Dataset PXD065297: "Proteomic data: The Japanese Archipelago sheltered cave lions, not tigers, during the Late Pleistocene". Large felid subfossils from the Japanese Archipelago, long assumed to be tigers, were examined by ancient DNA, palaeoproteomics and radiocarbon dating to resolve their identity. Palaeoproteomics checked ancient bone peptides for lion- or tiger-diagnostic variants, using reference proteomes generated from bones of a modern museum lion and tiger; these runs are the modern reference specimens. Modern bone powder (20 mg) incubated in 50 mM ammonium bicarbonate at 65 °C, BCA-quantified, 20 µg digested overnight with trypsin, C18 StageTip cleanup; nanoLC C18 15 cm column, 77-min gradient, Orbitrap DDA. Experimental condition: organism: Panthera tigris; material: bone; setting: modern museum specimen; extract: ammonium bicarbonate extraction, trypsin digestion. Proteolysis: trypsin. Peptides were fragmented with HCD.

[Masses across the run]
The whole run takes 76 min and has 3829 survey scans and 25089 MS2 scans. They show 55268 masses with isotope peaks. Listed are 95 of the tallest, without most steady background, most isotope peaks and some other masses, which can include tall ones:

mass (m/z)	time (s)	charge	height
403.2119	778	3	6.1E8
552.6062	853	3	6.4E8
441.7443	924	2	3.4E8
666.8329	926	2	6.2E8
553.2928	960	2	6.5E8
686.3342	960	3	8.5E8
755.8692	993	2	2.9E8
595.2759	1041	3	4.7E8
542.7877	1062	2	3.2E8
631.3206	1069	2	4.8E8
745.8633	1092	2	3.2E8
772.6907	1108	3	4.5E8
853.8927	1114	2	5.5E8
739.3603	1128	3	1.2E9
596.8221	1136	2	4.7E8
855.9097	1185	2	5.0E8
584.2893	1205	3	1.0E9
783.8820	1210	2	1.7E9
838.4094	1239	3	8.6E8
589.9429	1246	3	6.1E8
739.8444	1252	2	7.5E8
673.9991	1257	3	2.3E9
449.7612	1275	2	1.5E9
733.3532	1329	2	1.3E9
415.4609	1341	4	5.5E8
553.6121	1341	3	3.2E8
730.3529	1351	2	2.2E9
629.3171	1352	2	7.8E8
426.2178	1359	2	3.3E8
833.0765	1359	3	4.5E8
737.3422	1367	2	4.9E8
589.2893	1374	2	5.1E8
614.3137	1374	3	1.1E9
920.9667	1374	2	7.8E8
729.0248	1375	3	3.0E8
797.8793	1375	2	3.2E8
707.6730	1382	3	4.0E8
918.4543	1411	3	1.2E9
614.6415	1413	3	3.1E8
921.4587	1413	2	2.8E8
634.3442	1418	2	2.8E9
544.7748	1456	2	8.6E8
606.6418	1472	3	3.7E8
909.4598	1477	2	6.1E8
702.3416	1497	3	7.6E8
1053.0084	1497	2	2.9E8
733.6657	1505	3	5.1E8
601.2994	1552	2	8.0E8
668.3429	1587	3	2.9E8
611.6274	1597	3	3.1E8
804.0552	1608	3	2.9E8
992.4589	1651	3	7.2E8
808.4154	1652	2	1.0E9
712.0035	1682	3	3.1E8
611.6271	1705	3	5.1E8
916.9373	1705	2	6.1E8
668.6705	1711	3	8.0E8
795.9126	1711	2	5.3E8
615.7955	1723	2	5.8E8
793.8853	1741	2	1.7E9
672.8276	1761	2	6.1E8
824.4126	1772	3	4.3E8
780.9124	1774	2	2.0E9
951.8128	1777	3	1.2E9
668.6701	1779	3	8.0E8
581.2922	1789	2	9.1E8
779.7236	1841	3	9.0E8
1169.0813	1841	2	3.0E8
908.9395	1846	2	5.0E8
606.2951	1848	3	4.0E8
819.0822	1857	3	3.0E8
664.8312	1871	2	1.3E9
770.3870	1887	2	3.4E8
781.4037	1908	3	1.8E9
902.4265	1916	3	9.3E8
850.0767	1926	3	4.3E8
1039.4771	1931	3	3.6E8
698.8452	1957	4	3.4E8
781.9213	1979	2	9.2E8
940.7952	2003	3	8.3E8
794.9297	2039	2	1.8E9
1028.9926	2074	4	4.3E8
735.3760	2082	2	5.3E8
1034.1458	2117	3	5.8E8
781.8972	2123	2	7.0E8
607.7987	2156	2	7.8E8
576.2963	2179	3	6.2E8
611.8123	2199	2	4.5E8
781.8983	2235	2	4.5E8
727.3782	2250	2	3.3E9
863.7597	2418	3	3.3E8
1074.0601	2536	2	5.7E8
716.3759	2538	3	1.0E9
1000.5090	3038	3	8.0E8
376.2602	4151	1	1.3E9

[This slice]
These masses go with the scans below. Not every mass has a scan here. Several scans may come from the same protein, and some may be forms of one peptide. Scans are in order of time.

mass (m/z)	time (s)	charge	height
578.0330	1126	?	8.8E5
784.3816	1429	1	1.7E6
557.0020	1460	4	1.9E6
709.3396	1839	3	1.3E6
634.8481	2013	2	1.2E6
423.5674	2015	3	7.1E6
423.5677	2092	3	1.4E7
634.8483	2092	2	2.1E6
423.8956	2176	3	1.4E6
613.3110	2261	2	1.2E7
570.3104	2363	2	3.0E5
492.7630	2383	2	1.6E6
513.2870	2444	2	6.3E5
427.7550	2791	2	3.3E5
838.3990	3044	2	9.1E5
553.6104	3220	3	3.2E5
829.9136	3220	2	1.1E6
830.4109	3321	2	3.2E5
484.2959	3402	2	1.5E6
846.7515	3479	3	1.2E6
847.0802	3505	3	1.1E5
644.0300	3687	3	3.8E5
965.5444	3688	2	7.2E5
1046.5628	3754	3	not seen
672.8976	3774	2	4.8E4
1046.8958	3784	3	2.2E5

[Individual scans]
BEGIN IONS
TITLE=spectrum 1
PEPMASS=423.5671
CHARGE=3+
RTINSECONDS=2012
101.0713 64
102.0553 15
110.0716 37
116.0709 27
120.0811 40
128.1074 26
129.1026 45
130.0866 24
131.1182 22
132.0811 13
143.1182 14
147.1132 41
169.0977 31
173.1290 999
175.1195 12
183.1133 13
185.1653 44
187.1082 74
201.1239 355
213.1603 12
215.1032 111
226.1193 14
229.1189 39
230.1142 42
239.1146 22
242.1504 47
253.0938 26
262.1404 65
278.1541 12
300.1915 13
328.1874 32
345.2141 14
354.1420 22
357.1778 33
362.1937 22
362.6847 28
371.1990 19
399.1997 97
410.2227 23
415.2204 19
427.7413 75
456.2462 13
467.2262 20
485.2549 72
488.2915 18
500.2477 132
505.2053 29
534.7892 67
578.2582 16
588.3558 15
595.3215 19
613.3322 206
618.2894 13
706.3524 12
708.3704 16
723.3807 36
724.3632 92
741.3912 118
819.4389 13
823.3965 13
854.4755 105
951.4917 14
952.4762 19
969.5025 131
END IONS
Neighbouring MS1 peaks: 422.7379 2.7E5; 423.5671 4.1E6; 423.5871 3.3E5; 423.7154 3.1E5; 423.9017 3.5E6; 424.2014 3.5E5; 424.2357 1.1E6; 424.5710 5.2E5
Assigned peaks: {"147.11": "y1 +K", "262.14": "y2 +N[Deamidated]", "399.20": "y3 +H", "500.25": "y4 +T", "613.33": "y5 +L", "741.39": "y6 +Q", "371.20": "y6 2+", "854.48": "y7 +L", "427.74": "y7 2+", "969.50": "y8 +D", "485.25": "y8 2+", "534.79": "y9 2+ +V", "201.12": "b2 +SL", "300.19": "b3 +V", "415.22": "b4 +D", "129.10": "y1-H2O", "130.09": "y1-NH3", "595.32": "y5-H2O", "723.38": "y6-H2O", "724.36": "y6-NH3", "362.19": "y6-H2O 2+", "362.68": "y6-NH3 2+", "951.49": "y8-H2O", "952.48": "y8-NH3", "183.11": "b2-H2O", "173.13": "a2", "185.17": "int(LV-CO)", "187.11": "int(VD-CO)", "213.16": "int(LV)", "215.10": "int(VD)", "229.12": "int(DL)", "239.11": "int(TH)", "242.15": "int(LQ)", "253.09": "int(HN[Deamidated])", "328.19": "int(LVD)", "354.14": "int(THN[Deamidated])", "357.18": "int(DLQ)", "456.25": "int(VDLQ)", "467.23": "int(LTHN[Deamidated])", "101.07": "imm. Q", "110.07": "imm. H"}
Putative IDs:
1. SLVDLQLTHN[Deamidated]K | 99%

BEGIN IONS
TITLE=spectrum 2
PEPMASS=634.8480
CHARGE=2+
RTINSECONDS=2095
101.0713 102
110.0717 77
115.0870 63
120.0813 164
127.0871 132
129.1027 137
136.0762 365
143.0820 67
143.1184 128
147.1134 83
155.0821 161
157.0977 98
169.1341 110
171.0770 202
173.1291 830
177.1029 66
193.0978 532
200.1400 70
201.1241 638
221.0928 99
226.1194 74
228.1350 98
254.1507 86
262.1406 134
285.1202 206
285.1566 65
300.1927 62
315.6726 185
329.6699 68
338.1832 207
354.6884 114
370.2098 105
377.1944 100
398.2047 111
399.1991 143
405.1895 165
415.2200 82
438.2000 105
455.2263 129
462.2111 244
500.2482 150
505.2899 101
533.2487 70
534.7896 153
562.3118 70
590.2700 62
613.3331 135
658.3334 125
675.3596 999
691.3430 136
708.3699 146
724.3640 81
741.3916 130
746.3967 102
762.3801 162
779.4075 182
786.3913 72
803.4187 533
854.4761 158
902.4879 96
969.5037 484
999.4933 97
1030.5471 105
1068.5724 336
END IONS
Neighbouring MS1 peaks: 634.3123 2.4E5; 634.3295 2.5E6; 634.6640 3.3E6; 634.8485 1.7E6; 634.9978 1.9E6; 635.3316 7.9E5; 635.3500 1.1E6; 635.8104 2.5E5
Same neutral mass as scan 1, at another charge. Shared peaks include that scan's y2, y3, y4, y5, y6, y7, y8 and y9 2+.
Assigned peaks: {"147.11": "y1 +K", "262.14": "y2 +N[Deamidated]", "399.20": "y3 +H", "500.25": "y4 +T", "613.33": "y5 +L", "741.39": "y6 +Q", "854.48": "y7 +L", "969.50": "y8 +D", "1068.57": "y9 +V", "534.79": "y9 2+", "201.12": "b2 +SL", "300.19": "b3 +V", "415.22": "b4 +D", "129.10": "y1-H2O", "724.36": "y6-NH3", "173.13": "a2", "101.07": "imm. Q", "110.07": "imm. H"}
Putative IDs:
1. SLVDLQLTHN[Deamidated]K | 99%

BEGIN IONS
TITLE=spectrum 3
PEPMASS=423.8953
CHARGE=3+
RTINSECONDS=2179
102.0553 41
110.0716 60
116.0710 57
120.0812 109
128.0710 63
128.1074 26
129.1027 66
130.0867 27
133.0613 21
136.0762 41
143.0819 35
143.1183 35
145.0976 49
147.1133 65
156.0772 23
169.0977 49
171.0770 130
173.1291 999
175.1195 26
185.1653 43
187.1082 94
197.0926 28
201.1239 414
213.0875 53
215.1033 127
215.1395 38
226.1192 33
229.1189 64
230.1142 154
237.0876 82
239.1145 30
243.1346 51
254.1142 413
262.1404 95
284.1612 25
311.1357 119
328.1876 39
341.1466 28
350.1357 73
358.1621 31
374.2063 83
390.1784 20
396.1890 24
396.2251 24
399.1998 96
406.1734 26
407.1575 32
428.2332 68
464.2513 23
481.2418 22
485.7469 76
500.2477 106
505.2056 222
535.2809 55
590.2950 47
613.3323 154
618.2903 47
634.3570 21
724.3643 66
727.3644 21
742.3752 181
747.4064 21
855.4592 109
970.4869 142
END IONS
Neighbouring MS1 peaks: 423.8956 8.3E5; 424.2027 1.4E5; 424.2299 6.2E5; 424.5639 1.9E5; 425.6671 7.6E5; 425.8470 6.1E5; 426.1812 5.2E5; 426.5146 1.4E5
Compared with scan 2, this peptide measures about 0.98 Da heavier. Recurring here: that scan's b2, y1, y2, y3, y4 and y5. Moved by the same mass, divided by the ion's charge: scan 2's y6 to 742.38, y7 to 855.46, y8 to 970.49, y9 2+ to 535.28.
Assigned peaks: {"147.11": "y1 +K", "262.14": "y2 +N[Deamidated]", "399.20": "y3 +H", "500.25": "y4 +T", "613.33": "y5 +L", "742.38": "y6 +Q[Deamidated]", "855.46": "y7 +L", "428.23": "y7 2+", "970.49": "y8 +D", "485.75": "y8 2+", "535.28": "y9 2+ +V", "201.12": "b2 +SL", "129.10": "y1-H2O", "130.09": "y1-NH3", "724.36": "y6-H2O", "173.13": "a2", "187.11": "int(VD-CO)", "215.10": "int(VD)", "215.14": "int(LT)", "229.12": "int(DL)", "239.11": "int(TH)", "243.13": "int(LQ[Deamidated])", "328.19": "int(LVD)", "358.16": "int(DLQ[Deamidated])", "481.24": "int(Q[Deamidated]LTH)", "110.07": "imm. H"}
Putative IDs:
1. SLVDLQ[Deamidated]LTHN[Deamidated]K | 99%

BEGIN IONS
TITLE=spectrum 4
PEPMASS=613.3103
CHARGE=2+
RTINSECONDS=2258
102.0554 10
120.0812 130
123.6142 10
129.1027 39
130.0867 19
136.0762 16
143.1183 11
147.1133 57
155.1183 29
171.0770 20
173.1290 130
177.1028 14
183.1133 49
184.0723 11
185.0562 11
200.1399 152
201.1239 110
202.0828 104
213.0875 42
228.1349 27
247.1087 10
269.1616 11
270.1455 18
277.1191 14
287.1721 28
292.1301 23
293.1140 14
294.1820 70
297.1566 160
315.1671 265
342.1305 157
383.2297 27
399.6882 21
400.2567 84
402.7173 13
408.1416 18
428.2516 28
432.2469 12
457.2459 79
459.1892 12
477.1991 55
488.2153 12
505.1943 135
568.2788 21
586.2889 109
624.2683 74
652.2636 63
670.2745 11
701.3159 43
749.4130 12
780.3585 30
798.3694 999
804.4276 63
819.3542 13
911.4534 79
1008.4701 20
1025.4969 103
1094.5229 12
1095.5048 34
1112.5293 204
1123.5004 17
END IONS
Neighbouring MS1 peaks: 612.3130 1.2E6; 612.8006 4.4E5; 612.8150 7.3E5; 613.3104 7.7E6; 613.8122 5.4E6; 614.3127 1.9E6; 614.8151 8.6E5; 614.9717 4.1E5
Assigned peaks: {"147.11": "y1 +K", "294.18": "y2 +F", "457.25": "y3 +Y", "586.29": "y4 +E", "701.32": "y5 +D", "798.37": "y6 +P", "399.69": "y6 2+", "911.45": "y7 +I", "1025.50": "y8 +N", "1112.53": "y9 +S", "201.12": "b2 +IS", "315.17": "b3 +N", "428.25": "b4 +I", "129.10": "y1-H2O", "130.09": "y1-NH3", "568.28": "y4-H2O", "780.36": "y6-H2O", "1008.47": "y8-NH3", "1094.52": "y9-H2O", "1095.50": "y9-NH3", "183.11": "b2-H2O", "297.16": "b3-H2O", "173.13": "a2", "287.17": "a3", "400.26": "a4", "184.07": "int(SN-H2O)", "200.14": "int(NI-CO)", "202.08": "int(SN)", "213.09": "int(PD)", "228.13": "int(NI)", "293.11": "int(EY)", "342.13": "int(PDE)", "408.14": "int(DEY)", "505.19": "int(PDEY)", "652.26": "int(PDEYF)", "102.06": "imm. E", "120.08": "imm. F", "136.08": "imm. Y"}
Putative IDs:
1. ISNIPDEYFK | 99%

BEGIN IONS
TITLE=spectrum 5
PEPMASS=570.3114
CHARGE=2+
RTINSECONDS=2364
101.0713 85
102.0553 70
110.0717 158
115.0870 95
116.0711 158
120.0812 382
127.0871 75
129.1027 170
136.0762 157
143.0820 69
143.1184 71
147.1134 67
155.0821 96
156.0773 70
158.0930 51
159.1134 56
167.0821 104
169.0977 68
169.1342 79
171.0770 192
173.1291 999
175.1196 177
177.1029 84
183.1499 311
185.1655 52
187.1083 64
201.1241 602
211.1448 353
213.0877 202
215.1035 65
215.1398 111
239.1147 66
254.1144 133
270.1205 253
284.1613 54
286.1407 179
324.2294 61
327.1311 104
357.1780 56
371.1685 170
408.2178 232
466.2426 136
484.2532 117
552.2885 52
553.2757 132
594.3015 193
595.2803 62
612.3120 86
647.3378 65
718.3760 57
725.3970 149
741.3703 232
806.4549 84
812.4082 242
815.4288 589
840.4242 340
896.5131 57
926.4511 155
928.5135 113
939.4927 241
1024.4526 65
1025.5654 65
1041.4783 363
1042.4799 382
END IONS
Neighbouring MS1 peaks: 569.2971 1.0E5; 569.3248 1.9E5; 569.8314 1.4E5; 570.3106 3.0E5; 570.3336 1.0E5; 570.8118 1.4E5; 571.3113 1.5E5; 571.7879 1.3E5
Against scan 1, the neutral mass is about 129.07 Da lighter. The peaks in common include that scan's b2. Moved by the same mass: scan 1's y3 to 270.12 (y2 here), y4 to 371.17 (y3 here), y5 to 484.25 (y4 here), y6 to 612.31 (y5 here), y7 to 725.40 (y6 here).
Assigned peaks: {"270.12": "y2 +HN", "371.17": "y3 +T", "484.25": "y4 +L", "612.31": "y5 +Q", "725.40": "y6 +L", "840.42": "y7 +D", "939.49": "y8 +V", "201.12": "b2 +SL", "466.24": "y4-H2O", "594.30": "y5-H2O", "595.28": "y5-NH3", "173.13": "a2", "357.18": "int(DLQ)", "101.07": "imm. Q", "110.07": "imm. H"}
Putative IDs:
1. SLVDLQLTHN | 99%

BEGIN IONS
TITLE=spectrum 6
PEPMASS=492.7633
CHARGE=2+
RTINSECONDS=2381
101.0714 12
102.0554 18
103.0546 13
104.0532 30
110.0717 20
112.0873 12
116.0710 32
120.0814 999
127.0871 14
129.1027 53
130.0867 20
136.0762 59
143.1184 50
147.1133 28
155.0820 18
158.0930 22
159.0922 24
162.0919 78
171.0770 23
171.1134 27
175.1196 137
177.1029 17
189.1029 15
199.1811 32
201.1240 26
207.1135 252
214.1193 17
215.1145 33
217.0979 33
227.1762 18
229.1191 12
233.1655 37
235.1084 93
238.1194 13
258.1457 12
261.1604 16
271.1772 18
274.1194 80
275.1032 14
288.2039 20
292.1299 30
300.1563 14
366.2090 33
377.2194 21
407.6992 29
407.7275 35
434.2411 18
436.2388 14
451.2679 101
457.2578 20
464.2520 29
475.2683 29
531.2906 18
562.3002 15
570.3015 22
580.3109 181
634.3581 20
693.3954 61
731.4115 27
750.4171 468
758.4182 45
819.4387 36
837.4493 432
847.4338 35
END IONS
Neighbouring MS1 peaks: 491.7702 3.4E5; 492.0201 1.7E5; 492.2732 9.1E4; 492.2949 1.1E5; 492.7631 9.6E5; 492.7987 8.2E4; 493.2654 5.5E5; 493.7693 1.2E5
Assigned peaks: {"175.12": "y1 +R", "288.20": "y2 +L", "451.27": "y3 +Y", "580.31": "y4 +Q[Deamidated]", "693.40": "y5 +L", "750.42": "y6 +G", "837.45": "y7 +S", "235.11": "b2 +FS", "292.13": "b3 +G", "158.09": "y1-NH3", "271.18": "y2-NH3", "434.24": "y3-NH3", "562.30": "y4-H2O", "819.44": "y7-H2O", "217.10": "b2-H2O", "274.12": "b3-H2O", "207.11": "a2", "143.12": "int(GL-CO)", "171.11": "int(GL)", "258.15": "int(SGL)", "300.16": "int(GLQ[Deamidated])", "112.09": "imm. R-NH3", "120.08": "imm. F", "136.08": "imm. Y"}
Putative IDs:
1. FSGLQ[Deamidated]YLR | 99%

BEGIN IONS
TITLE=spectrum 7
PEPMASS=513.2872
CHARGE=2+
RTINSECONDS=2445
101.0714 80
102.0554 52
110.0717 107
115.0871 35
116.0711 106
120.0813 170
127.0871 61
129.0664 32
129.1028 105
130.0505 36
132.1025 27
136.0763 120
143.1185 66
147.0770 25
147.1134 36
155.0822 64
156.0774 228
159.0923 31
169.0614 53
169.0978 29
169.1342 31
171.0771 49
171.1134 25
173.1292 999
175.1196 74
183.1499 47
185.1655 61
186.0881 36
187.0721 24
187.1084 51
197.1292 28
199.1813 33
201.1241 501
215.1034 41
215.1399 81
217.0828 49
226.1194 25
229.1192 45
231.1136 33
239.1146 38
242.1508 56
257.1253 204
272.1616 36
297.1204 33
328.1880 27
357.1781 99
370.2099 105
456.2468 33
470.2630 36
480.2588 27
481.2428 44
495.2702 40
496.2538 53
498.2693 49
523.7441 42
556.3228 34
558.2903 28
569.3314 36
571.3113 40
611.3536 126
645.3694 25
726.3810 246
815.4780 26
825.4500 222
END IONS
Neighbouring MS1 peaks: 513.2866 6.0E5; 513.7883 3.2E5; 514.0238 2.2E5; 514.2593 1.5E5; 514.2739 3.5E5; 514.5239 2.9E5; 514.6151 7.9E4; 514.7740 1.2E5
Compared with scan 5, the neutral mass is about 114.05 Da lighter. Shared peaks include scan 5's b2. Moved by the same mass: that scan's y2 to 156.08 (y1 here), y3 to 257.13 (y2 here), y4 to 370.21 (y3 here), y5 to 498.27 (y4 here), y6 to 611.35 (y5 here).
Assigned peaks: {"156.08": "y1 +H", "257.13": "y2 +T", "370.21": "y3 +L", "498.27": "y4 +Q", "611.35": "y5 +L", "726.38": "y6 +D", "825.45": "y7 +V", "201.12": "b2 +SL", "239.11": "y2-H2O", "480.26": "y4-H2O", "481.24": "y4-NH3", "173.13": "a2", "187.11": "int(VD-CO)", "197.13": "int(LT-H2O)", "215.10": "int(VD)", "215.14": "int(LT)", "229.12": "int(DL)", "242.15": "int(LQ)", "328.19": "int(LVD)", "357.18": "int(DLQ)", "456.25": "int(VDLQ)", "470.26": "int(DLQL)", "101.07": "imm. Q", "110.07": "imm. H"}
Putative IDs:
1. SLVDLQLTH | 99%

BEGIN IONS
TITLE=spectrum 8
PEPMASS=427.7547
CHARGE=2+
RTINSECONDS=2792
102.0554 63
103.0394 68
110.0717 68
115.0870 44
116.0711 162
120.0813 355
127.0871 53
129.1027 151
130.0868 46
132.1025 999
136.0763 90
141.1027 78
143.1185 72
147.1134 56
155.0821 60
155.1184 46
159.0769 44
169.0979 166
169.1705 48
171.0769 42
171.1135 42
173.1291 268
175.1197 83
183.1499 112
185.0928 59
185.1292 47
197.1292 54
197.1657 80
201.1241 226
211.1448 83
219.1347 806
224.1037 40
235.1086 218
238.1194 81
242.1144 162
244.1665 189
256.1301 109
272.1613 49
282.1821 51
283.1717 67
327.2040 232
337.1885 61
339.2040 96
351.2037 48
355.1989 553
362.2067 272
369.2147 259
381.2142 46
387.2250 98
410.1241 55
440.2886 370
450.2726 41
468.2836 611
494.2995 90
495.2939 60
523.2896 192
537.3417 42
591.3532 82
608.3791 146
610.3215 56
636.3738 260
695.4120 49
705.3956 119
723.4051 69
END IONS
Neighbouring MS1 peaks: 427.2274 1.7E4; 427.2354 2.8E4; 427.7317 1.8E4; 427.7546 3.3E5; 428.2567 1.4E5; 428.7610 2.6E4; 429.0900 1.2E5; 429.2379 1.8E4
Assigned peaks: {"132.10": "y1 +L", "219.13": "y2 +S", "387.23": "y4 +PA", "211.14": "b2 +LP", "355.20": "b4 +SG", "468.28": "b5 +L", "636.37": "b7 +PA", "723.41": "b8 +S", "201.12": "y2-H2O", "272.16": "y3-H2O", "369.21": "y4-H2O", "337.19": "b4-H2O", "450.27": "b5-H2O", "705.40": "b8-H2O", "183.15": "a2", "327.20": "a4", "440.29": "a5", "608.38": "a7", "695.41": "a8", "141.10": "int(PA-CO)", "143.12": "int(GL-CO)", "159.08": "int(AS)", "169.10": "int(PA)", "171.11": "int(GL)", "185.09": "int(PS)", "224.10": "int(PSG-H2O)", "238.12": "int(PAS-H2O)", "242.11": "int(PSG)", "256.13": "int(PAS)", "282.18": "int(LPA)", "339.20": "int(GLPA)", "523.29": "int(PSGLPA)"}
Putative IDs:
1. LPSGLPASL | 98%

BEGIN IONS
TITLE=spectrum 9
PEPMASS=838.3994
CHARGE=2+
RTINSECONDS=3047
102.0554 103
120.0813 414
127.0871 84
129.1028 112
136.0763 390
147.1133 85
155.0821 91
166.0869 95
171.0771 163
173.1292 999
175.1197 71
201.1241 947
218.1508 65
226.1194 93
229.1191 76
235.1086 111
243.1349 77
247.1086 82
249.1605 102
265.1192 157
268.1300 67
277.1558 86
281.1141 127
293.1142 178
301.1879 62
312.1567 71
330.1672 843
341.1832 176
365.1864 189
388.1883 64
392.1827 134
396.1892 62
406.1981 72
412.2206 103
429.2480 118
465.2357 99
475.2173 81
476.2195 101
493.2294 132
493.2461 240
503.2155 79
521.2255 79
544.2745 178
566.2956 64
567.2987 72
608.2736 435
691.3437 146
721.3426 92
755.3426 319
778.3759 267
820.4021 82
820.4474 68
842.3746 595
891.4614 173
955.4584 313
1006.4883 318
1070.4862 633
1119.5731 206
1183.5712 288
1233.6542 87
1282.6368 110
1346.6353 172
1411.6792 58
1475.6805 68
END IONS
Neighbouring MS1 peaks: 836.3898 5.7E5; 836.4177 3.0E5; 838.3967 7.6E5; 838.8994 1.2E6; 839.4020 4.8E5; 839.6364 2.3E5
Assigned peaks: {"147.11": "y1 +K", "218.15": "y2 +A", "365.19": "y3 +M[Oxidation]", "493.25": "y4 +Q", "608.27": "y5 +N[Deamidated]", "755.34": "y6 +F", "842.37": "y7 +S", "955.46": "y8 +L", "1070.49": "y9 +D", "1346.64": "y11 +YL", "1475.68": "y12 +E", "201.12": "b2 +SL", "330.17": "b3 +E", "493.23": "b4 +Y", "721.34": "b6 +LD", "129.10": "y1-H2O", "301.19": "y3-CH4SO", "429.25": "y4-CH4SO", "476.22": "y4-NH3", "544.27": "y5-CH4SO", "691.34": "y6-CH4SO", "778.38": "y7-CH4SO", "891.46": "y8-CH4SO", "1006.49": "y9-CH4SO", "1119.57": "y10-CH4SO", "1282.64": "y11-CH4SO", "1411.68": "y12-CH4SO", "312.16": "b3-H2O", "475.22": "b4-H2O", "173.13": "a2", "465.24": "a4", "229.12": "int(LD)", "235.11": "int(SF)", "243.13": "int(LE)", "249.16": "int(YL-CO)", "265.12": "int(EY-CO)", "277.16": "int(YL)", "293.11": "int(EY)", "388.19": "int(LEY-H2O)", "392.18": "int(YLD)", "406.20": "int(LEY)", "521.23": "int(EYLD)", "102.06": "imm. E", "120.08": "imm. F", "136.08": "imm. Y"}
Putative IDs:
1. SLEYLDLSFN[Deamidated]QM[Oxidation]AK | 95%

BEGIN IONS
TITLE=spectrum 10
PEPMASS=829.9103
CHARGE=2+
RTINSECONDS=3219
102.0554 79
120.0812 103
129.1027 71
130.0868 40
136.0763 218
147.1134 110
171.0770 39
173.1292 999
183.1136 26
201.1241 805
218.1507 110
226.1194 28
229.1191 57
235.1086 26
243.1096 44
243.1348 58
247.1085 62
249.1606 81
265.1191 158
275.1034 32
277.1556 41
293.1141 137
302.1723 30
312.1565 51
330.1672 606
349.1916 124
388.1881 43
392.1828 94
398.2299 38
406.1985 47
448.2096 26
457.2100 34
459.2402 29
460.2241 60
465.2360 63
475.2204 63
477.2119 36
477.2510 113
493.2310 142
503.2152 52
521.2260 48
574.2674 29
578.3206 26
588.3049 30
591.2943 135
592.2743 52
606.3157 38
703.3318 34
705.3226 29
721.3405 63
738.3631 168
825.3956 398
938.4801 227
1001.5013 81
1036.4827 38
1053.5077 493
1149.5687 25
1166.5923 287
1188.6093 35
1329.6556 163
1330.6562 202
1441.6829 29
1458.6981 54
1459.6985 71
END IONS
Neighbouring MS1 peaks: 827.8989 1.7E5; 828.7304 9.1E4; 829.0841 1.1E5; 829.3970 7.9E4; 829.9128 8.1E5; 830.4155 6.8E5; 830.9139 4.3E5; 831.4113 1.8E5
Compared with scan 9, the neutral mass is about 16.98 Da lighter. Shared peaks include that scan's b2, b3, b4, b6, y1 and y2. Shifted by that mass: that scan's y5 to 591.29, y6 to 738.36, y7 to 825.40, y8 to 938.48, y9 to 1053.51.
Assigned peaks: {"147.11": "y1 +K", "218.15": "y2 +A", "349.19": "y3 +M", "477.25": "y4 +Q", "591.29": "y5 +N", "738.36": "y6 +F", "825.40": "y7 +S", "938.48": "y8 +L", "1053.51": "y9 +D", "1166.59": "y10 +L", "1329.66": "y11 +Y", "1458.70": "y12 +E", "201.12": "b2 +SL", "330.17": "b3 +E", "493.23": "b4 +Y", "606.32": "b5 +L", "721.34": "b6 +D", "1441.68": "b12", "129.10": "y1-H2O", "130.09": "y1-NH3", "459.24": "y4-H2O", "460.22": "y4-NH3", "574.27": "y5-NH3", "1036.48": "y9-NH3", "1149.57": "y10-NH3", "183.11": "b2-H2O", "312.16": "b3-H2O", "475.22": "b4-H2O", "588.30": "b5-H2O", "703.33": "b6-H2O", "173.13": "a2", "302.17": "a3", "465.24": "a4", "578.32": "a5", "229.12": "int(LD)", "235.11": "int(SF)", "243.11": "int(NQ)", "243.13": "int(LE)", "249.16": "int(YL-CO)", "265.12": "int(EY-CO)", "275.10": "int(EY-H2O)", "277.16": "int(YL)", "293.11": "int(EY)", "388.19": "int(LEY-H2O)", "392.18": "int(YLD)", "406.20": "int(LEY)", "477.21": "int(SFNQ)", "521.23": "int(EYLD)", "102.06": "imm. E", "120.08": "imm. F", "136.08": "imm. Y", "1330.66": "y11 13C", "1459.70": "y12 13C"}
Putative IDs:
1. SLEYLDLSFNQMAK | 99%

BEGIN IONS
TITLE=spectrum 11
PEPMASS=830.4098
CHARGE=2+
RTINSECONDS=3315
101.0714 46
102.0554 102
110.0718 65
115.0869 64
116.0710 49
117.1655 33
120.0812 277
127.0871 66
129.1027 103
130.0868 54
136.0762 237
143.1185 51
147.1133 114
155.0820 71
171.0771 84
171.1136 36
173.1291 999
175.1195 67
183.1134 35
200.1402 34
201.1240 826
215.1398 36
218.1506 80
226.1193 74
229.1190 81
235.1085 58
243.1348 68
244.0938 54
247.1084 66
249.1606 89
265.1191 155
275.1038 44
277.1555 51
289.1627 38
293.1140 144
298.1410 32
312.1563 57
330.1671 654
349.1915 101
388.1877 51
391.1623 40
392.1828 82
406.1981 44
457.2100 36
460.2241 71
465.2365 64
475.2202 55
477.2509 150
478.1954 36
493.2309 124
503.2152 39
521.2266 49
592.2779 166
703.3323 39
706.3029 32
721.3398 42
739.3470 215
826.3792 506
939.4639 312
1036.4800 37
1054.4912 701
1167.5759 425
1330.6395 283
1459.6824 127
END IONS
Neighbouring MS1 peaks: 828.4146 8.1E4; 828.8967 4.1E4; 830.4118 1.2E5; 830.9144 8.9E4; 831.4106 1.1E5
Compared with scan 10, the neutral mass is about 1.00 Da heavier. Recurring here: that scan's b2, b3, b4, b6, y1, y2, y3 and y4. Moved by the same mass: that scan's y6 to 739.35, y7 to 826.38, y8 to 939.46, y9 to 1054.49, y10 to 1167.58.
Assigned peaks: {"147.11": "y1 +K", "218.15": "y2 +A", "349.19": "y3 +M", "477.25": "y4 +Q", "592.28": "y5 +N[Deamidated]", "739.35": "y6 +F", "826.38": "y7 +S", "939.46": "y8 +L", "1054.49": "y9 +D", "1167.58": "y10 +L", "1330.64": "y11 +Y", "1459.68": "y12 +E", "201.12": "b2 +SL", "330.17": "b3 +E", "493.23": "b4 +Y", "721.34": "b6 +LD", "129.10": "y1-H2O", "130.09": "y1-NH3", "200.14": "y2-H2O", "460.22": "y4-NH3", "1036.48": "y9-H2O", "183.11": "b2-H2O", "312.16": "b3-H2O", "475.22": "b4-H2O", "703.33": "b6-H2O", "173.13": "a2", "465.24": "a4", "215.14": "int(LE-CO)", "229.12": "int(LD)", "235.11": "int(SF)", "243.13": "int(LE)", "244.09": "int(N[Deamidated]Q)", "249.16": "int(YL-CO)", "265.12": "int(EY-CO)", "275.10": "int(EY-H2O)", "277.16": "int(YL)", "293.11": "int(EY)", "388.19": "int(LEY-H2O)", "391.16": "int(FN[Deamidated]Q)", "392.18": "int(YLD)", "406.20": "int(LEY)", "478.20": "int(SFN[Deamidated]Q)", "521.23": "int(EYLD)", "101.07": "imm. Q", "102.06": "imm. E", "120.08": "imm. F", "136.08": "imm. Y"}
Putative IDs:
1. SLEYLDLSFN[Deamidated]QMAK | 90%

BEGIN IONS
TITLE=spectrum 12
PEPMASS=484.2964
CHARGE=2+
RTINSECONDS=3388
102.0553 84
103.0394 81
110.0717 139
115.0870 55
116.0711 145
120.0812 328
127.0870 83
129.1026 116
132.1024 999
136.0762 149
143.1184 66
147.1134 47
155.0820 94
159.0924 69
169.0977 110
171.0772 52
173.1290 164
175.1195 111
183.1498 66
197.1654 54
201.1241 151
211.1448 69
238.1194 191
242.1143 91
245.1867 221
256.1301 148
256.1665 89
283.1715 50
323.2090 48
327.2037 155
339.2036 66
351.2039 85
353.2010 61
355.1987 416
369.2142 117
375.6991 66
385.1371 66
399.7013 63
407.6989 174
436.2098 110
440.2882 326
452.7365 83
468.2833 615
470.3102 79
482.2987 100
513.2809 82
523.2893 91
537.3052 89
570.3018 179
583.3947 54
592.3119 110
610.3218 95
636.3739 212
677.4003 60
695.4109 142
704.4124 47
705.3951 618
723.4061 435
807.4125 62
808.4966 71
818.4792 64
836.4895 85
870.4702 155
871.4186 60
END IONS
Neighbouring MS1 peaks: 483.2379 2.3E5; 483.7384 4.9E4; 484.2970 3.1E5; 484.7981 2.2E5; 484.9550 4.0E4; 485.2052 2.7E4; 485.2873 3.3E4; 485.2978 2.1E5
Relative to scan 8, this peptide measures about 113.08 Da heavier. Recurring here: that scan's b2, b4, b5, b7, b8 and y1.
Assigned peaks: {"132.10": "y1 +L", "245.19": "y2 +L", "211.14": "b2 +LP", "355.20": "b4 +SG", "468.28": "b5 +L", "636.37": "b7 +PA", "723.41": "b8 +S", "836.49": "b9 +L", "482.30": "y5-H2O", "705.40": "b8-H2O", "818.48": "b9-H2O", "183.15": "a2", "327.20": "a4", "440.29": "a5", "695.41": "a8", "808.50": "a9", "169.10": "int(PA)", "173.13": "int(SL-CO)", "201.12": "int(SL)", "238.12": "int(PAS-H2O)", "242.11": "int(PSG)", "256.13": "int(PAS)", "339.20": "int(GLPA)", "369.21": "int(LPAS)", "523.29": "int(PSGLPA)"}
Putative IDs:
1. LPSGLPASLL | 98%

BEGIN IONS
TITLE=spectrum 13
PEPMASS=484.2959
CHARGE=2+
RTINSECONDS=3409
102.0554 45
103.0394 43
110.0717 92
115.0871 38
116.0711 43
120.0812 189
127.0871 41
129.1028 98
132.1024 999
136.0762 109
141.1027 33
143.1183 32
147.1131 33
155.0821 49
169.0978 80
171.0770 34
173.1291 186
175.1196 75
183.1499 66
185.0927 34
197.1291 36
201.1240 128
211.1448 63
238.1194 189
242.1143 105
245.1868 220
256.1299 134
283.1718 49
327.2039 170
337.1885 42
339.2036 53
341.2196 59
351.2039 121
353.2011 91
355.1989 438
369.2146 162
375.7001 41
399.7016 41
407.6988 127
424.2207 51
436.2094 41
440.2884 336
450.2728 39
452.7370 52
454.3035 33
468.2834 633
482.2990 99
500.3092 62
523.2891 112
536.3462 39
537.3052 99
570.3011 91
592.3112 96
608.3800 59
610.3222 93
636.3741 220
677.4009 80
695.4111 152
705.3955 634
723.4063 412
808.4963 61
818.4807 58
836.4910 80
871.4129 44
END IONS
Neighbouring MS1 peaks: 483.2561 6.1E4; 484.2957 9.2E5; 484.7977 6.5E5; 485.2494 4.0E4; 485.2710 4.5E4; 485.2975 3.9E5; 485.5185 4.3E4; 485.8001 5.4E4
Same precursor as scan 12 and at about the same time. Recurring here: scan 12's b2, b4, b5, b7, b8, b9, y1 and y2.
Assigned peaks: {"132.10": "y1 +L", "245.19": "y2 +L", "500.31": "y5 +PAS", "211.14": "b2 +LP", "355.20": "b4 +SG", "468.28": "b5 +L", "636.37": "b7 +PA", "723.41": "b8 +S", "836.49": "b9 +L", "482.30": "y5-H2O", "337.19": "b4-H2O", "450.27": "b5-H2O", "705.40": "b8-H2O", "818.48": "b9-H2O", "183.15": "a2", "327.20": "a4", "440.29": "a5", "608.38": "a7", "695.41": "a8", "808.50": "a9", "141.10": "int(PA-CO)", "169.10": "int(PA)", "173.13": "int(SL-CO)", "185.09": "int(PS)", "201.12": "int(SL)", "238.12": "int(PAS-H2O)", "242.11": "int(PSG)", "256.13": "int(PAS)", "339.20": "int(GLPA)", "369.21": "int(LPAS)", "523.29": "int(PSGLPA)"}
Putative IDs:
1. LPSGLPASLL | 98%

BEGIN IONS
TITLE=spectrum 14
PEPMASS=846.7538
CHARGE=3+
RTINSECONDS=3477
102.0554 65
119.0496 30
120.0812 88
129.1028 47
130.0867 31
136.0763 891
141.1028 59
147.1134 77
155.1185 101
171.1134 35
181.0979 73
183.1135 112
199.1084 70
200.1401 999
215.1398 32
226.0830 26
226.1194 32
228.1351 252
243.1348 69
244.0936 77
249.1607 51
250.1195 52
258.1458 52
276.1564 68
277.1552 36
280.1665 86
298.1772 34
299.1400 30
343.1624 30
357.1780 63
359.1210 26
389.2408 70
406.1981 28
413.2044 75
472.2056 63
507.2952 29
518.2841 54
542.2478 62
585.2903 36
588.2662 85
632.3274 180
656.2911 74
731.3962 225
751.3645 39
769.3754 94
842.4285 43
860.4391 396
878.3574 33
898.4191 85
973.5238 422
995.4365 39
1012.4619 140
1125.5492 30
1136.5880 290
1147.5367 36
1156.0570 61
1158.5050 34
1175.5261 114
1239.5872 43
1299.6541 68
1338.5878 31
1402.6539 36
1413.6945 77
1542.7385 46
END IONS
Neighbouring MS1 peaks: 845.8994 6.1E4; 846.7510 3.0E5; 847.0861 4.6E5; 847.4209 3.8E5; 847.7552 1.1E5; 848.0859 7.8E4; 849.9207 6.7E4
Assigned peaks: {"147.11": "y1 +K", "276.16": "y2 +E", "389.24": "y3 +L", "518.28": "y4 +E", "632.33": "y5 +N", "731.40": "y6 +V", "860.44": "y7 +E", "973.52": "y8 +L", "1136.59": "y9 +Y", "1299.65": "y10 +Y", "1413.69": "y11 +N", "1542.74": "y12 +E", "1156.06": "y19 2+", "228.14": "b2 +NI", "769.38": "b7", "1125.55": "b10 +NLE", "1239.59": "b11 +N", "1402.65": "b12 +Y", "129.10": "y1-H2O", "130.09": "y1-NH3", "258.15": "y2-H2O", "842.43": "y7-H2O", "1147.54": "y19-NH3 2+", "507.30": "b5-H2O", "751.36": "b7-H2O", "200.14": "a2", "171.11": "int(PT-CO)", "181.10": "int(PT-H2O)", "199.11": "int(PT)", "215.14": "int(LE-CO)", "226.08": "int(EN-H2O)", "243.13": "int(LE)", "244.09": "int(EN)", "249.16": "int(YL-CO)", "277.16": "int(YL)", "280.17": "int(PTV-H2O)", "298.18": "int(PTV)", "343.16": "int(EVN)", "357.18": "int(ENL)", "359.12": "int(N[Deamidated]EN)", "406.20": "int(YLE)", "413.20": "int(PTVN[Deamidated])", "472.21": "int(N[Deamidated]ENL)", "542.25": "int(PTVN[Deamidated]E)", "656.29": "int(PTVN[Deamidated]EN)", "102.06": "imm. E", "136.08": "imm. Y"}
Putative IDs:
1. NIPTVN[Deamidated]ENLENYYLEVNELEK | 90%
2. NIPTVNEN[Deamidated]LENYYLEVNELEK | 5%

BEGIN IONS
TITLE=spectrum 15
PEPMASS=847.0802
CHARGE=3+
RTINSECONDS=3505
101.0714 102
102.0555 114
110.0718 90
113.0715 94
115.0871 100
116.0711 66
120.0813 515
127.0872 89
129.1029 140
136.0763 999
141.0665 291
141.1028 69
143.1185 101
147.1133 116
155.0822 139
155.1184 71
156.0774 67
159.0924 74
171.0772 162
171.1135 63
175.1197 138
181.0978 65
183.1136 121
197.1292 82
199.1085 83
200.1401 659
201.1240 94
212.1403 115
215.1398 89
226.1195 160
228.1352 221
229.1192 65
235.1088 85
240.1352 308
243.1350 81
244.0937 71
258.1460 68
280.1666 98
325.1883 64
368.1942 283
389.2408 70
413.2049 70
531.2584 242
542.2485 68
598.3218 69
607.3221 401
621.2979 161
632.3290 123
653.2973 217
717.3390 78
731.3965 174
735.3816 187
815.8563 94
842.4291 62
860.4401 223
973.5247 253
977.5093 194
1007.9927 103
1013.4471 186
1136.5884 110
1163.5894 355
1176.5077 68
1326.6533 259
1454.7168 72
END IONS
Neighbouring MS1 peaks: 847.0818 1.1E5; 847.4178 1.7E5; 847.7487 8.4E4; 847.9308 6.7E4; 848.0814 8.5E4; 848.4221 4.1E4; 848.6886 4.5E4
Assigned peaks: {"147.11": "y1 +K", "389.24": "y3 +LE", "632.33": "y5 +NE", "731.40": "y6 +V", "860.44": "y7 +E", "973.52": "y8 +L", "1136.59": "y9 +Y", "228.14": "b2 +NI", "325.19": "b3 +P", "129.10": "y1-H2O", "258.15": "y2-H2O", "842.43": "y7-H2O", "977.51": "b9-H2O", "200.14": "a2", "102.06": "imm. E", "136.08": "imm. Y"}
Putative IDs:
1. NIPTVNENLEN[Deamidated]YYLEVNELEK as its M+1 isotope | 25%
2. NIPTVN[Deamidated]ENLEN[Deamidated]YYLEVNELEK | 15%
3. NIPTVNEN[Deamidated]LEN[Deamidated]YYLEVNELEK | 15%
4. NIPTVN[Deamidated]EN[Deamidated]LENYYLEVNELEK | 15%

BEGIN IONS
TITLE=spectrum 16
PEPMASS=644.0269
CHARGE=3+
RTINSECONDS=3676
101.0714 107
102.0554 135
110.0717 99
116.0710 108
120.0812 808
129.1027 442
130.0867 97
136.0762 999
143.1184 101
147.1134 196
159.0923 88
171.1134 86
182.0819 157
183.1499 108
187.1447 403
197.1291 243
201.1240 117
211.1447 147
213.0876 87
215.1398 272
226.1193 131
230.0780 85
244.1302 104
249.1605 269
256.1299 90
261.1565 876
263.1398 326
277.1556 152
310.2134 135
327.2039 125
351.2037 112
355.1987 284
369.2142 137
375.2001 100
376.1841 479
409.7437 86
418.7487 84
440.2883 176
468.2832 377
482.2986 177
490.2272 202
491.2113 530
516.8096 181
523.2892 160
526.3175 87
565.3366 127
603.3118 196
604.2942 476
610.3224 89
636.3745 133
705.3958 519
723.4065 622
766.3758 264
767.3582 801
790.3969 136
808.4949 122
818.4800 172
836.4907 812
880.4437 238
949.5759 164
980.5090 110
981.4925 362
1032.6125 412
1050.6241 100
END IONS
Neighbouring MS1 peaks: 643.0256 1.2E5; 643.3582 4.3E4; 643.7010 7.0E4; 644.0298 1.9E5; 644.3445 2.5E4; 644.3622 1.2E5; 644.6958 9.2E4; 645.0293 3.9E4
Relative to scan 12, the neutral mass is about 962.48 Da heavier. The peaks in common include scan 12's b2, b4, b5, b7, b8 and b9.
Assigned peaks: {"147.11": "y1 +K", "261.16": "y2 +N", "376.18": "y3 +N[Deamidated]", "491.21": "y4 +D", "604.29": "y5 +L", "767.36": "y6 +Y", "880.44": "y7 +L", "981.49": "y8 +T", "211.14": "b2 +LP", "355.20": "b4 +SG", "468.28": "b5 +L", "565.34": "b6 +P", "636.37": "b7 +A", "723.41": "b8 +S", "836.49": "b9 +L", "949.58": "b10 +L", "1050.62": "b11 +T", "129.10": "y1-H2O", "130.09": "y1-NH3", "244.13": "y2-NH3", "705.40": "b8-H2O", "818.48": "b9-H2O", "1032.61": "b11-H2O", "183.15": "a2", "327.20": "a4", "440.29": "a5", "808.49": "a9", "143.12": "int(GL-CO)", "171.11": "int(GL)", "187.14": "int(LT-CO)", "197.13": "int(LT-H2O)", "201.12": "int(SL)", "215.14": "int(LT)", "230.08": "int(N[Deamidated]N)", "249.16": "int(LY-CO)", "256.13": "int(PAS)", "277.16": "int(LY)", "369.21": "int(LPAS)", "482.30": "int(PASLL)", "523.29": "int(PSGLPA)", "136.08": "imm. Y"}
Putative IDs:
1. LPSGLPASLLTLYLDN[Deamidated]NK | 90%
2. PLSGLPASLLTLYLDN[Deamidated]NK | 5%

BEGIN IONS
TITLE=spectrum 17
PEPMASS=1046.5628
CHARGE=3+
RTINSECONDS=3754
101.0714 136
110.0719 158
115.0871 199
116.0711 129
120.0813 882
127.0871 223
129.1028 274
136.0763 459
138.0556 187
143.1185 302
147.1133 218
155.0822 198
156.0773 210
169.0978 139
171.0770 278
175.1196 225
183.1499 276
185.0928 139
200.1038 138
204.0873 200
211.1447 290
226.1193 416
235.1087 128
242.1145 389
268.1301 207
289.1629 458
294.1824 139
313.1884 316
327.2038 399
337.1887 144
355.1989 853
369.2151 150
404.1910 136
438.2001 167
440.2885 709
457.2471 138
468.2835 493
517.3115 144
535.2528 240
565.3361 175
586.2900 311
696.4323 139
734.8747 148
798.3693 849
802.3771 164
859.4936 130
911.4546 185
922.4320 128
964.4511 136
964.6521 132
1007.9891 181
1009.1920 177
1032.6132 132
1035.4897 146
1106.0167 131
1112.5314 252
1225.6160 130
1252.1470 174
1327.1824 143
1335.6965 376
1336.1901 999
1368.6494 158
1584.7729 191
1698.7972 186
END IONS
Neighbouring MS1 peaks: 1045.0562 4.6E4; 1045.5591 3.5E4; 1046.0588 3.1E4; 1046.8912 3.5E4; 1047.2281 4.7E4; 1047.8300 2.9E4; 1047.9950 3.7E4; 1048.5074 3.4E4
Against scan 16, this peptide measures about 1207.61 Da heavier. The peaks in common include scan 16's b2, b4, b5, b6 and y1. Shifted by that mass: scan 16's y4 to 1698.80 (y14 here).
Assigned peaks: {"147.11": "y1 +K", "294.18": "y2 +F", "457.25": "y3 +Y", "586.29": "y4 +E", "798.37": "y6 +PD", "911.45": "y7 +I", "1112.53": "y9 +SN", "1225.62": "y10 +I", "734.87": "y12 2+ +N[Deamidated]K", "1698.80": "y14 +DN[Deamidated]", "1335.70": "y23 2+", "211.14": "b2 +LP", "355.20": "b4 +SG", "468.28": "b5 +L", "565.34": "b6 +P", "129.10": "y1-H2O", "1327.18": "y23-NH3 2+", "337.19": "b4-H2O", "1032.61": "b11-H2O", "183.15": "a2", "327.20": "a4", "440.29": "a5", "169.10": "int(PA)", "185.09": "int(PS)", "242.11": "int(PSG)", "369.22": "int(LPAS)", "120.08": "imm. F", "136.08": "imm. Y", "1336.19": "y23 2+ 13C"}
Putative IDs:
1. LPSGLPASLLTLYLDN[Deamidated]N[Deamidated]KISNIPDEYFK | 80%
2. LPSGLPASLLTLYLDNN[Deamidated]KISNIPDEYFK as its M+1 isotope | 5%

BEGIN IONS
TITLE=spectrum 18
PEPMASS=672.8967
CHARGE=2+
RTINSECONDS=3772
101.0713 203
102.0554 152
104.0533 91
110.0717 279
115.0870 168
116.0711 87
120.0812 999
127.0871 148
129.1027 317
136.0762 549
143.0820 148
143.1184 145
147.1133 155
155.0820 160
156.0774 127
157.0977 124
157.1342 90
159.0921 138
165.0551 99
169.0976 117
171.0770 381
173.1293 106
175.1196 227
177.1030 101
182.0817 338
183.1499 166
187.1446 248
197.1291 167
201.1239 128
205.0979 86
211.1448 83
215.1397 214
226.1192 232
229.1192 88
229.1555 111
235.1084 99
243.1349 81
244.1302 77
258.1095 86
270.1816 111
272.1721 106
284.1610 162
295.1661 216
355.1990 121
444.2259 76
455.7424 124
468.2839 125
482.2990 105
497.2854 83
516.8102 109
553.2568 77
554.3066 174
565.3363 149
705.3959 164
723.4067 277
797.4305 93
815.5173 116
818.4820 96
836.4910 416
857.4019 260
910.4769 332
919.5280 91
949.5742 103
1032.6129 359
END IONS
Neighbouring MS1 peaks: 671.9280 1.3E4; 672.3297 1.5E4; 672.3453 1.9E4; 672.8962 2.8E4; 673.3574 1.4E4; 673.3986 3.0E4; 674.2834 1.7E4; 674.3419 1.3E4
Compared with scan 12, the neutral mass is about 377.20 Da heavier. Recurring here: scan 12's b2, b4, b5, b8 and b9.
Assigned peaks: {"182.08": "y1 +Y", "295.17": "y2 +L", "211.14": "b2 +LP", "355.20": "b4 +SG", "468.28": "b5 +L", "565.34": "b6 +P", "723.41": "b8 +AS", "836.49": "b9 +L", "949.57": "b10 +L", "705.40": "b8-H2O", "818.48": "b9-H2O", "1032.61": "b11-H2O", "183.15": "a2", "270.18": "a3", "482.30": "int(PASLL)", "136.08": "imm. Y"}
Putative IDs:
1. LPSGLPASLLTLY | 99%

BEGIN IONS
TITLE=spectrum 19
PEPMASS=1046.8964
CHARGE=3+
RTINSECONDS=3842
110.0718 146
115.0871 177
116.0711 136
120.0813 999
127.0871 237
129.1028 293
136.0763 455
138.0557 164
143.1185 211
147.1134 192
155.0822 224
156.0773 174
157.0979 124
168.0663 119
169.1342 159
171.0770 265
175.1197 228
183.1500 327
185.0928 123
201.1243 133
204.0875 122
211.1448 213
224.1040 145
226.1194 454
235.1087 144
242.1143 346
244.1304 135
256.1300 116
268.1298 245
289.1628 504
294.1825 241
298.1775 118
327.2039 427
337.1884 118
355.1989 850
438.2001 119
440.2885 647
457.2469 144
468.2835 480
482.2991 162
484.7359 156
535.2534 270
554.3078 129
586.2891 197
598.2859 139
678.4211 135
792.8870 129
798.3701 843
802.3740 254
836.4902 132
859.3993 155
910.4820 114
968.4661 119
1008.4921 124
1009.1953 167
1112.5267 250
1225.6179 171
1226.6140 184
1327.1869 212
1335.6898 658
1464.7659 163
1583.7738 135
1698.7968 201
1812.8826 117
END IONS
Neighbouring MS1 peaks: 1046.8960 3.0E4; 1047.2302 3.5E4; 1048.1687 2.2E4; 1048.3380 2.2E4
Assigned peaks: {"147.11": "y1 +K", "294.18": "y2 +F", "457.25": "y3 +Y", "586.29": "y4 +E", "798.37": "y6 +PD", "1112.53": "y9 +SNI", "1225.62": "y10 +I", "211.14": "b2 +LP", "298.18": "b3 +S", "355.20": "b4 +G", "468.28": "b5 +L", "836.49": "b9", "129.10": "y1-H2O", "1335.69": "y11-H2O", "337.19": "b4-H2O", "183.15": "a2", "327.20": "a4", "440.29": "a5", "157.10": "int(PS-CO)", "185.09": "int(PS)", "201.12": "int(SL)", "224.10": "int(PSG-H2O)", "242.11": "int(PSG)", "256.13": "int(PAS)", "482.30": "int(PASLL)", "120.08": "imm. F", "136.08": "imm. Y", "1226.61": "y10 13C"}
Putative IDs:
1. LPSGLPASLLTLYLDNNKISNIPDEYFK as its M+3 isotope | 45%
2. LPSGLPASLLTLYLDN[Deamidated]NKISNIPDEYFK as its M+2 isotope | 25%
3. LPSGLPASLLTLYLDNN[Deamidated]KISNIPDEYFK as its M+2 isotope | 20%

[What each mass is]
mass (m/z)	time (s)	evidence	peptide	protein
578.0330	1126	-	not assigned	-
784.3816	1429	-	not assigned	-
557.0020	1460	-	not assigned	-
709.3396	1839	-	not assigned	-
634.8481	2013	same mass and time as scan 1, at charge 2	SLVDLQLTHN[Deamidated]K	LUM
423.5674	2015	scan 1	SLVDLQLTHN[Deamidated]K	LUM
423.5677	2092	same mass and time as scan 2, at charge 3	SLVDLQLTHN[Deamidated]K	LUM
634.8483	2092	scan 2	SLVDLQLTHN[Deamidated]K	LUM
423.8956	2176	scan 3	SLVDLQ[Deamidated]LTHN[Deamidated]K	LUM
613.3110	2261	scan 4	ISNIPDEYFK	LUM
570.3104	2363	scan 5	SLVDLQLTHN	LUM
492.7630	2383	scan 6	FSGLQ[Deamidated]YLR	LUM
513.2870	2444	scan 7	SLVDLQLTH	LUM
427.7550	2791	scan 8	LPSGLPASL	LUM
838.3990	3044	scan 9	SLEYLDLSFN[Deamidated]QM[Oxidation]AK	LUM
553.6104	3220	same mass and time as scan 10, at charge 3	SLEYLDLSFNQMAK	LUM
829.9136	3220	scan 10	SLEYLDLSFNQMAK	LUM
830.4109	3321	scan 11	SLEYLDLSFN[Deamidated]QMAK	LUM
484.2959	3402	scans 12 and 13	LPSGLPASLL	LUM
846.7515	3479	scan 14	NIPTVN[Deamidated]ENLENYYLEVNELEK (site uncertain)	LUM
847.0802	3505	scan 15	NIPTVNENLEN[Deamidated]YYLEVNELEK as its M+1 isotope (only a guess)	LUM, if the peptide is right
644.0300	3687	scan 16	LPSGLPASLLTLYLDN[Deamidated]NK	LUM
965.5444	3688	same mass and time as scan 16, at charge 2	LPSGLPASLLTLYLDN[Deamidated]NK	LUM
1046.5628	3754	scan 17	LPSGLPASLLTLYLDN[Deamidated]N[Deamidated]KISNIPDEYFK (uncertain)	LUM
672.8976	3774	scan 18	LPSGLPASLLTLY	LUM
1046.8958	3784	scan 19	LPSGLPASLLTLYLDNNKISNIPDEYFK as its M+3 isotope (uncertain)	LUM

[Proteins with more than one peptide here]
- Scans 1, 2, 3, 4, 5, 6, 7, 8, 9, 10, 11, 12, 13, 14, 16, 17, 18 and 19: 12 peptides of Lumican (LUM, A0A8C8WNA7, Panthera leo). These scans cover residues 139-149, 186-227, 229-236 and 269-289 of its 339 residues. Scan 15 may belong here too.